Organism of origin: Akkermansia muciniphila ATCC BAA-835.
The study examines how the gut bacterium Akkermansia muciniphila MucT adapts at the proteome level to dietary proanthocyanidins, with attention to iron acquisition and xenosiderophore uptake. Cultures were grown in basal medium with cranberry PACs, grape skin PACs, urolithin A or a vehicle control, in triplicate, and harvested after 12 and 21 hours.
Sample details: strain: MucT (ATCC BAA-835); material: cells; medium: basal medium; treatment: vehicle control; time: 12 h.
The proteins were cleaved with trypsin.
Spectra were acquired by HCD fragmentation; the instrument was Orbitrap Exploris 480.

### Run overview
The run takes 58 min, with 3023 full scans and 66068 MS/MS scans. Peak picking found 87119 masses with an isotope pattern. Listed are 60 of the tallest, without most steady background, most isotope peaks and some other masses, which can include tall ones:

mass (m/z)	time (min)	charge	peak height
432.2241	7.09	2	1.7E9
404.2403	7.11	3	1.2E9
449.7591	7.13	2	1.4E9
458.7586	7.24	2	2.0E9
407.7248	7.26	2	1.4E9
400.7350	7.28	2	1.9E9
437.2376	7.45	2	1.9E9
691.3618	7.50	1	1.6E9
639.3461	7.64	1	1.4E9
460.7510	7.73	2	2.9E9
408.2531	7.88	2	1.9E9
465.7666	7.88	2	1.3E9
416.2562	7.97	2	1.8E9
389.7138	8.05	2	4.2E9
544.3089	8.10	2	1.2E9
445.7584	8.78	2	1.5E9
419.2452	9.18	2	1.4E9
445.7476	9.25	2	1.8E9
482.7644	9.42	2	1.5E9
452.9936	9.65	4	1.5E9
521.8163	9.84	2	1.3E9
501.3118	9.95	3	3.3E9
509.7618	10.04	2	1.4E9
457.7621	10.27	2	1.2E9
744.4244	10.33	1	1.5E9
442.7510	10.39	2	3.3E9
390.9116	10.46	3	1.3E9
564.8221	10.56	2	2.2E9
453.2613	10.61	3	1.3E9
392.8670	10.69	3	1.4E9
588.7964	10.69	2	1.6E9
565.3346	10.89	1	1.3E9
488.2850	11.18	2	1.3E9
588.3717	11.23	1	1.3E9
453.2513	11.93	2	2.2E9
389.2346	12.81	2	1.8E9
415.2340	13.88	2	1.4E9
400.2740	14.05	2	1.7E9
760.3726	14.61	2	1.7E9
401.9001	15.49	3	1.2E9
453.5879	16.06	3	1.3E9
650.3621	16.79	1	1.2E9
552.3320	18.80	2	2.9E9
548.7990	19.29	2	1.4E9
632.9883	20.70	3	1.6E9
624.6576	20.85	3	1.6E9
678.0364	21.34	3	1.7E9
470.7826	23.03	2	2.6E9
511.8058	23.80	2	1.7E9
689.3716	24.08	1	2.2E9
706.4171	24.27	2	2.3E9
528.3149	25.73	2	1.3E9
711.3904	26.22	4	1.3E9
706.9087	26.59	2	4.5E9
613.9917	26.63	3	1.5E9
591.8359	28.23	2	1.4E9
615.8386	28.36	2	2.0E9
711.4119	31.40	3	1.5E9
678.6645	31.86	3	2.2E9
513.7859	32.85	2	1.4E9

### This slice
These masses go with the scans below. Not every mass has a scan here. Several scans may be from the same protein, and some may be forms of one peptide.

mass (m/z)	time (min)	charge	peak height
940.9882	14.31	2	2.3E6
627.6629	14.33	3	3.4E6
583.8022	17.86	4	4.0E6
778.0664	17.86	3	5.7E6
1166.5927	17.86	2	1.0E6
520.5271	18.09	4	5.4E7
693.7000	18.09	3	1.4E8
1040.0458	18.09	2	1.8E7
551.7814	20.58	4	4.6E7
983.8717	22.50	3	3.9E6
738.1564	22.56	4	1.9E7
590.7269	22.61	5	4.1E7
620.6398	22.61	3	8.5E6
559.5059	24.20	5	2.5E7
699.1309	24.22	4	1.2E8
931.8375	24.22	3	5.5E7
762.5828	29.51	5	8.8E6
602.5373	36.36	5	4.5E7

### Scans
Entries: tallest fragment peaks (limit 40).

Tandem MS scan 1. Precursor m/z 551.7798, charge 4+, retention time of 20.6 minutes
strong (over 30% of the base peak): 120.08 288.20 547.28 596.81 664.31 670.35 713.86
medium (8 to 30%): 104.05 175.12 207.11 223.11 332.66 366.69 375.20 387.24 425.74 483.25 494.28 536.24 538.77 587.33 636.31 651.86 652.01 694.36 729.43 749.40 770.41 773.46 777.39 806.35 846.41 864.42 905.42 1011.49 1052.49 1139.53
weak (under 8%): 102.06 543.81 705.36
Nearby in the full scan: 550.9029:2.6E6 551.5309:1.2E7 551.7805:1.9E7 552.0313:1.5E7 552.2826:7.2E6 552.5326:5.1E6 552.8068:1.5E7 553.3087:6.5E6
Rank 1: VAELADDGMESVDVPGKKTSR
Estimated probability: 90%
Peaks accounted for: [(102.06, "imm(E)"), (104.05, "imm(M)"), (175.12, "y1+"), (387.24, "y7++"), (494.28, "y9++"), (543.81, "y10++"), (547.28, "precursor-H2O++++"), (587.33, "y11++"), (651.86, "y12++"), (773.46, "y7+")]
Likely co-fragmented peptide: SYREQISFVQDRPGHDLR [z=4] - y2+ 288.20, b4+ 536.24, b5+ 664.31, y6+ 694.36, b6+ 777.39, b7+ 864.42, b8+ 1011.49

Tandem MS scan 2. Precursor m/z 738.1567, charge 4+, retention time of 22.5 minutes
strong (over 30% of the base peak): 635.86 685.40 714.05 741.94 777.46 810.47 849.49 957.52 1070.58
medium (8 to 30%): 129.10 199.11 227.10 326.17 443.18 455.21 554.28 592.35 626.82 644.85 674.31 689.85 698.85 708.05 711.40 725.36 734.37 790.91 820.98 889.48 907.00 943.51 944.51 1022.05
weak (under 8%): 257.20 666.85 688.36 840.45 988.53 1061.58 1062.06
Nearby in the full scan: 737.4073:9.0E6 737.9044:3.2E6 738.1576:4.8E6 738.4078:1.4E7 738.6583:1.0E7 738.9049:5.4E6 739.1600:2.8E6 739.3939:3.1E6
Rank 1: KKPVEEVPETDGSAIVSGTEAAVKPVRR
Estimated probability: 90%
Peaks accounted for: [(129.10, "b2++"), (199.11, "int(PE-CO)"), (227.10, "int(PE)"), (257.20, "b2+"), (326.17, "int(PVE)"), (443.18, "int(PETD)"), (455.21, "int(PVEE)"), (554.28, "int(PVEEV)"), (592.35, "y11++"), (626.82, "b11++"), (635.86, "y12++"), (685.40, "y13++"), (689.85, "b13-H2O++"), (698.85, "b13++"), (711.40, "b6+"), (714.05, "y21+++"), (725.36, "b14-H2O++"), (734.37, "b14++"), (741.94, "y14++"), (777.46, "y15++"), (790.91, "b15++"), (810.47, "b7+"), (820.98, "y16++"), (840.45, "b16++"), (849.49, "y17++"), (907.00, "y18++"), (957.52, "y19++"), (1022.05, "y20++"), (1061.58, "y21-H2O++"), (1062.06, "y21-NH3++"), (1070.58, "y21++")]

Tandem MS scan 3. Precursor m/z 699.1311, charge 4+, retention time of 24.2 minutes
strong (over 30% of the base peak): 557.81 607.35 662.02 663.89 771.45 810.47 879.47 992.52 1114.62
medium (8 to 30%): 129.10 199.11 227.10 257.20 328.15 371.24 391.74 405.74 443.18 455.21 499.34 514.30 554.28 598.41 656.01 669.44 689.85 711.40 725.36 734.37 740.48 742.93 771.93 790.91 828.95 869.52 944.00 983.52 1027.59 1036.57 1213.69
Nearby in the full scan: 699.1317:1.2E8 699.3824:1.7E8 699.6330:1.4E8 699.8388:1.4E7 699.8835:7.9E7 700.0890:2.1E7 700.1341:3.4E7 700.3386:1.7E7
Compared with scan 2, the neutral mass is about 156.10 Da lighter. The peaks in common include that scan's b2+, b2++, b6+, b7+, b14++ and b15++. Shifted by that mass, divided by the ion's charge: scan 2's y11++ to 514.30 (y10++ here), y12++ to 557.81 (y11++ here), y13++ to 607.35 (y12++ here), y14++ to 663.89 (y13++ here), y16++ to 742.93 (y15++ here).
Rank 1: KKPVEEVPETDGSAIVSGTEAAVKPVR
Estimated probability: 99%
Peaks accounted for: [(129.10, "b2++"), (199.11, "int(PE-CO)"), (227.10, "int(PE)"), (257.20, "b2+"), (328.15, "int(PET)"), (371.24, "y3+"), (405.74, "b7++"), (443.18, "int(PETD)"), (455.21, "int(PVEE)"), (499.34, "y4+"), (514.30, "y10++"), (554.28, "int(PVEEV)"), (557.81, "y11++"), (607.35, "y12++"), (662.02, "y20+++"), (663.89, "y13++"), (669.44, "y6+"), (689.85, "b13-H2O++"), (711.40, "b6+"), (725.36, "b14-H2O++"), (734.37, "b14++"), (740.48, "y7+"), (742.93, "y15++"), (790.91, "b15++"), (810.47, "b7+"), (828.95, "y17++"), (869.52, "y8+"), (879.47, "y18++"), (944.00, "y19++"), (983.52, "y20-H2O++"), (992.52, "y20++"), (1027.59, "y10+"), (1036.57, "b9+"), (1114.62, "y11+"), (1213.69, "y12+")]

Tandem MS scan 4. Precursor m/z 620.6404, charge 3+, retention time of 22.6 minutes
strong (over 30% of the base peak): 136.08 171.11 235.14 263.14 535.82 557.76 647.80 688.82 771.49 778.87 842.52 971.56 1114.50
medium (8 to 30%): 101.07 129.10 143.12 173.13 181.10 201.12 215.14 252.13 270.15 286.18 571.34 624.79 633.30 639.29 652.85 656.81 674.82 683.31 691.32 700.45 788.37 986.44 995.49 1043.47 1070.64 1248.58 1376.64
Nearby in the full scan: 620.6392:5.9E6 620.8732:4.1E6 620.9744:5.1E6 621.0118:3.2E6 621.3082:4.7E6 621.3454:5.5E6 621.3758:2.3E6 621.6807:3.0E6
Rank 1: VAELADDGMESVDVPGKK
Estimated probability: 60%
Peaks accounted for: [(129.10, "y1-H2O+"), (143.12, "a2+"), (171.11, "b2+"), (688.82, "y13++"), (1376.64, "y13+")]
Likely co-fragmented peptide: VAVEAANILRGK [z=2] - y6+ 700.45, y7+ 771.49, y8+ 842.52, y9+ 971.56, y10+ 1070.64

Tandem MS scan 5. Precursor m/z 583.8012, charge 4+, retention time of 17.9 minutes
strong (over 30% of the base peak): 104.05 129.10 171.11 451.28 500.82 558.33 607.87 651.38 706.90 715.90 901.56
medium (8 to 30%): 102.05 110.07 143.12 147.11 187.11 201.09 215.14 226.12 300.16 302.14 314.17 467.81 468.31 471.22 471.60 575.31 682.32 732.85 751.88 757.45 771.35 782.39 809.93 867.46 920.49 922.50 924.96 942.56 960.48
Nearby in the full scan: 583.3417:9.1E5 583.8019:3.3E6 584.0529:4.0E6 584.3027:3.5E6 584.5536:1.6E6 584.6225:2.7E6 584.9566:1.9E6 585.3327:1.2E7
Relative to scan 1, this peptide measures about 128.09 Da heavier. Shifted by that mass, divided by the ion's charge: that scan's y7+ to 901.56 (y8+ here), y7++ to 451.28 (y8++ here), y9++ to 558.33 (y10++ here), y10++ to 607.87 (y11++ here), y11++ to 651.38 (y12++ here).
Rank 1: VAELADDGMESVDVPGKKTSRK
Estimated probability: 99%
Peaks accounted for: [(102.05, "imm(E)"), (104.05, "imm(M)"), (129.10, "y1-H2O+"), (143.12, "a2+"), (147.11, "y1+"), (171.11, "b2+"), (187.11, "int(SV)"), (201.09, "int(AE)"), (300.16, "b3+"), (302.14, "int(SVD)"), (314.17, "int(AEL)"), (451.28, "y8++"), (500.82, "y9++"), (558.33, "y10++"), (607.87, "y11++"), (651.38, "y12++"), (706.90, "y13-H2O++"), (715.90, "y13++"), (771.35, "b8+"), (809.93, "y15++"), (867.46, "y16++"), (901.56, "y8+"), (924.96, "y17++"), (960.48, "y18++")]

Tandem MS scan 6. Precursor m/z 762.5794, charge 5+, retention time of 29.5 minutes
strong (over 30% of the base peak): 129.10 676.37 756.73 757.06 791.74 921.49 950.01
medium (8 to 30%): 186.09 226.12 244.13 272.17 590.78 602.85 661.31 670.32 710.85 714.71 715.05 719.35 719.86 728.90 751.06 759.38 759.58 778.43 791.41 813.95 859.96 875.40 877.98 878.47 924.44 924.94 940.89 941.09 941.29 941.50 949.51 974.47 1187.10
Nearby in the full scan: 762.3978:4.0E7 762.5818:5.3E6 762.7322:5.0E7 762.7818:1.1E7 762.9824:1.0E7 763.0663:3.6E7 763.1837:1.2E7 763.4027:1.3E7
Rank 1: KPREQEPEADASVPSIKVVQEGAADFSEDAAREPR
Estimated probability: 60%
Peaks accounted for: [(272.17, "y2+"), (590.78, "b10++"), (661.31, "b12-NH3++"), (719.35, "b13++"), (719.86, "b13++ 13C"), (791.41, "y22+++"), (791.74, "y22+++ 13C"), (924.44, "y17++"), (924.94, "y17++ 13C")]

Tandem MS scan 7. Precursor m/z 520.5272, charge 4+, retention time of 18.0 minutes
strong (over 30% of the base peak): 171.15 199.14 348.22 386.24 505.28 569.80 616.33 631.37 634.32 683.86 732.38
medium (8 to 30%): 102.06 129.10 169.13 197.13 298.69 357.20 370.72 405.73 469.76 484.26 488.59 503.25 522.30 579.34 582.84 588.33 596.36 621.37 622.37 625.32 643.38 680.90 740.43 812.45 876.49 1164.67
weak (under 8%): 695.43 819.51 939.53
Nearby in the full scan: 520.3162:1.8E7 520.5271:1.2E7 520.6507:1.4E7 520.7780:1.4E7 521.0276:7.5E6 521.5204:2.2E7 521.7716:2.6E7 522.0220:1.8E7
Rank 1: KSSAEIPVEEAQDVPARPR
Estimated probability: 99%
Peaks accounted for: [(102.06, "imm(E)"), (169.13, "int(PV-CO)"), (197.13, "int(PV)"), (298.69, "y5++"), (348.22, "y6++"), (357.20, "b7++"), (405.73, "y7++"), (469.76, "y8++"), (488.59, "y13+++"), (503.25, "b5+"), (505.28, "y9++"), (569.80, "y10++"), (579.34, "y5-NH3+"), (588.33, "a6+"), (596.36, "y5+"), (616.33, "b6+"), (625.32, "y11-H2O++"), (634.32, "y11++"), (683.86, "y12++"), (695.43, "y6+"), (732.38, "y13++"), (812.45, "b8+")]
Likely co-fragmented peptide: VVVPPKGAAPSAVPAAK [z=3] - b2+ 199.14, y4+ 386.24, y7+ 643.38, y8+ 740.43, b9+ 819.51, y11+ 939.53, y13+ 1164.67

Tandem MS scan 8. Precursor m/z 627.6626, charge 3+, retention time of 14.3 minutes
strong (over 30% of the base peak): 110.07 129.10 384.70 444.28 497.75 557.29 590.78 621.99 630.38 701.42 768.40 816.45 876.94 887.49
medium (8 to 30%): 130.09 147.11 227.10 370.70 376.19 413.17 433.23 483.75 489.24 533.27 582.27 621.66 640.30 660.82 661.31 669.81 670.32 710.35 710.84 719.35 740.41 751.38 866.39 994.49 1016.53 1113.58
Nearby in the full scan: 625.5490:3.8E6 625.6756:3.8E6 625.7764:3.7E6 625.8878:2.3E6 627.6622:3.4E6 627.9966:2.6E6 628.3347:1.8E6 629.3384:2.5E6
Rank 1: KPREQEPEADASVPSIK
Estimated probability: 99%
Peaks accounted for: [(129.10, "y1-H2O+"), (130.09, "y1-NH3+"), (147.11, "y1+"), (227.10, "int(EP)"), (376.19, "b6-NH3++"), (384.70, "b6++"), (413.17, "int(PEAD)"), (433.23, "b7++"), (444.28, "y4+"), (489.24, "b8-NH3++"), (497.75, "b8++"), (533.27, "b9++"), (557.29, "y11++"), (582.27, "b10-NH3++"), (590.78, "b10++"), (621.66, "precursor-H2O+++"), (621.99, "precursor-NH3+++"), (630.38, "y6+"), (640.30, "int(PREQE)"), (660.82, "b12-H2O++"), (661.31, "b12-NH3++"), (669.81, "b12++"), (701.42, "y7+"), (710.35, "b13-H2O++"), (710.84, "b13-NH3++"), (719.35, "b13++"), (740.41, "a6+"), (751.38, "b6-NH3+"), (768.40, "b6+"), (816.45, "y8+"), (876.94, "y16++"), (887.49, "y9+"), (994.49, "b8+"), (1016.53, "y10+"), (1113.58, "y11+")]

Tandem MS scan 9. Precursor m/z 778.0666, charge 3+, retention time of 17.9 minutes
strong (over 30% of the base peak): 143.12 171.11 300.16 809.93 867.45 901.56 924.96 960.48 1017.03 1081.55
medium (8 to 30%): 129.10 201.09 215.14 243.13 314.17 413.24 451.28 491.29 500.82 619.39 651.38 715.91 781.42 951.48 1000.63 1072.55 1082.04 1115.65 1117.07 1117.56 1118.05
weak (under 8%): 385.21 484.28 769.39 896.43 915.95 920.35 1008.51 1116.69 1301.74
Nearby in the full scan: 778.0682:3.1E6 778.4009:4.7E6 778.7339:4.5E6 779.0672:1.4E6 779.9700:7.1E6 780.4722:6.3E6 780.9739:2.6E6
The same neutral mass as scan 5, in a different charge state and at about the same time. Recurring here: that scan's y8++, y9++, y12++, y13++, y15++, y16++, y17++ and y18++.
Rank 1: VAELADDGMESVDVPGKKTSRK
Estimated probability: 99%
Peaks accounted for: [(129.10, "y1-H2O+"), (143.12, "a2+"), (171.11, "b2+"), (201.09, "int(AE)"), (215.14, "int(EL-CO)"), (243.13, "int(EL)"), (300.16, "b3+"), (314.17, "int(AEL)"), (385.21, "int(AELA)"), (413.24, "b4+"), (451.28, "y8++"), (484.28, "b5+"), (491.29, "y4+"), (500.82, "y9++"), (619.39, "y5+"), (651.38, "y12++"), (715.91, "y13++"), (781.42, "y14++"), (809.93, "y15++"), (867.45, "y16++"), (901.56, "y8+"), (915.95, "y17-H2O++"), (924.96, "y17++"), (951.48, "y18-H2O++"), (960.48, "y18++"), (1000.63, "y9+"), (1008.51, "y19-NH3++"), (1017.03, "y19++"), (1072.55, "y20-H2O++"), (1081.55, "y20++"), (1115.65, "y10+"), (1117.07, "y21++"), (1117.56, "y21++ 13C")]

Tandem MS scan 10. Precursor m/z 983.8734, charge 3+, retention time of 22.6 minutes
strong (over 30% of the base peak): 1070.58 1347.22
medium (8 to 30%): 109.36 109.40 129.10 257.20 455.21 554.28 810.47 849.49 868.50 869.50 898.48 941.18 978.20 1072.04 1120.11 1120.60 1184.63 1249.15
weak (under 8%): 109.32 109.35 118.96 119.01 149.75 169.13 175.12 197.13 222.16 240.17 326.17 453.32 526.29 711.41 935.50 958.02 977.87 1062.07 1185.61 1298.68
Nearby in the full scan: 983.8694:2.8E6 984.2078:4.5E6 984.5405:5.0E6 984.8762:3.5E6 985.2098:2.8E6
Same neutral mass as scan 2, at another charge and at about the same time. Recurring here: that scan's b2+, b2++, b6+, b7+, y17++ and y21++.
Rank 1: KKPVEEVPETDGSAIVSGTEAAVKPVRR
Estimated probability: 90%
Peaks accounted for: [(129.10, "b2++"), (169.13, "int(PV-CO)"), (175.12, "y1+"), (197.13, "int(PV)"), (240.17, "b2-NH3+"), (257.20, "b2+"), (326.17, "int(PVE)"), (453.32, "b4+"), (455.21, "int(PVEE)"), (554.28, "int(PVEEV)"), (711.41, "b6+"), (810.47, "b7+"), (849.49, "y17++"), (898.48, "y18-NH3++"), (941.18, "y27+++"), (977.87, "precursor-H2O+++"), (978.20, "precursor-NH3+++"), (1062.07, "y21-NH3++"), (1070.58, "y21++"), (1120.11, "y22++"), (1120.60, "b10-NH3+"), (1184.63, "y23++"), (1249.15, "y24++"), (1298.68, "y25++"), (1347.22, "y26++")]

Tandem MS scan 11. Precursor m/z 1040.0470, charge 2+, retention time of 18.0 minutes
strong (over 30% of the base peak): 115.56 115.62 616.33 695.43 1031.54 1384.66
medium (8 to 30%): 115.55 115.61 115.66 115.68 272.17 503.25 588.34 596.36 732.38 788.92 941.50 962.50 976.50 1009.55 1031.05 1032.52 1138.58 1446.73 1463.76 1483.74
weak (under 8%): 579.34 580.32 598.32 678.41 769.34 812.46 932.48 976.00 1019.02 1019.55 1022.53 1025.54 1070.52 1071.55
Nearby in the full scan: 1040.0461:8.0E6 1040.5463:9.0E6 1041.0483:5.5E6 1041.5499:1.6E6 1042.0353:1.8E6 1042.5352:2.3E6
The same neutral mass as scan 7, at another charge and at about the same time. The peaks in common include scan 7's b5+, b6+, b8+, y5+, y6+ and y13++.
Rank 1: KSSAEIPVEEAQDVPARPR
Estimated probability: 99%
Peaks accounted for: [(272.17, "y2+"), (503.25, "b5+"), (579.34, "y5-NH3+"), (588.34, "a6+"), (596.36, "y5+"), (598.32, "b6-H2O+"), (616.33, "b6+"), (678.41, "y6-NH3+"), (695.43, "y6+"), (732.38, "y13++"), (788.92, "y14++"), (812.46, "b8+"), (932.48, "y17++"), (941.50, "b9+"), (976.00, "y18++"), (976.50, "y18++ 13C"), (1009.55, "y9+"), (1031.05, "precursor-H2O++"), (1031.54, "precursor-NH3++"), (1070.52, "b10+"), (1138.58, "y10+"), (1384.66, "b13+"), (1446.73, "y13-NH3+"), (1463.76, "y13+"), (1483.74, "b14+")]

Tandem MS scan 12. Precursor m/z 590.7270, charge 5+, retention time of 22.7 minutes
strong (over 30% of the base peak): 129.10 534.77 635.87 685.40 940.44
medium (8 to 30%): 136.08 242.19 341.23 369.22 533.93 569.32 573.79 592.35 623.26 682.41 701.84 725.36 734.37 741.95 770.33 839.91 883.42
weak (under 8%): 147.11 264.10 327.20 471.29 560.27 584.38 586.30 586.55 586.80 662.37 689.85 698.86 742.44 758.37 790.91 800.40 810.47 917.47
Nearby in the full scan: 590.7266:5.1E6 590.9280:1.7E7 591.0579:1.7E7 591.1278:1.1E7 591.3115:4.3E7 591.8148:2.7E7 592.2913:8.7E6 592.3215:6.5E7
Same neutral mass as scan 2, at another charge and at about the same time. The peaks in common include that scan's b7+, b13++, b14++, b15++, y11++, y12++, y13++ and y14++.
Rank 1: KKPVEEVPETDGSAIVSGTEAAVKPVRR
Estimated probability: 90%
Peaks accounted for: [(129.10, "b2++"), (569.32, "b10++"), (592.35, "y11++"), (635.87, "y12++"), (685.40, "y13++"), (689.85, "b13-H2O++"), (698.86, "b13++"), (725.36, "b14-H2O++"), (734.37, "b14++"), (741.95, "y14++"), (790.91, "b15++"), (810.47, "b7+")]

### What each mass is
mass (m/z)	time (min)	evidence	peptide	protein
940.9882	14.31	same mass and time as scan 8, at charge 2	KPREQEPEADASVPSIK	rho
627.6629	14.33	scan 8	KPREQEPEADASVPSIK	rho
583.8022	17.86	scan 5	VAELADDGMESVDVPGKKTSRK	rho
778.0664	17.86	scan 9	VAELADDGMESVDVPGKKTSRK	rho
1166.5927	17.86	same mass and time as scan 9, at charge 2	VAELADDGMESVDVPGKKTSRK	rho
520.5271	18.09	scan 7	KSSAEIPVEEAQDVPARPR	rho
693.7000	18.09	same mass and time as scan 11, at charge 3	KSSAEIPVEEAQDVPARPR	rho
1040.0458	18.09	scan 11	KSSAEIPVEEAQDVPARPR	rho
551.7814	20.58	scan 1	VAELADDGMESVDVPGKKTSR	rho
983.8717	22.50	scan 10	KKPVEEVPETDGSAIVSGTEAAVKPVRR	rho
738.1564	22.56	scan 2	KKPVEEVPETDGSAIVSGTEAAVKPVRR	rho
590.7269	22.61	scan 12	KKPVEEVPETDGSAIVSGTEAAVKPVRR	rho
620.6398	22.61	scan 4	VAELADDGMESVDVPGKK (uncertain)	rho, if the peptide is right
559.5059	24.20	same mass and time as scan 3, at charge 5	KKPVEEVPETDGSAIVSGTEAAVKPVR	rho
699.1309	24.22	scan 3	KKPVEEVPETDGSAIVSGTEAAVKPVR	rho
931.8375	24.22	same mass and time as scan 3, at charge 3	KKPVEEVPETDGSAIVSGTEAAVKPVR	rho
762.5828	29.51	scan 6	KPREQEPEADASVPSIKVVQEGAADFSEDAAREPR (uncertain)	rho, if the peptide is right
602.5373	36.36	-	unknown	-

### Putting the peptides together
- Scans 1, 2, 3, 5, 7, 8, 9, 10, 11 and 12: 6 peptides of Transcription termination factor Rho (rho, B2UQ10). These scans cover residues 63-102, 108-135 and 191-207 of its 659 residues. Scans 4 and 6 may belong here too.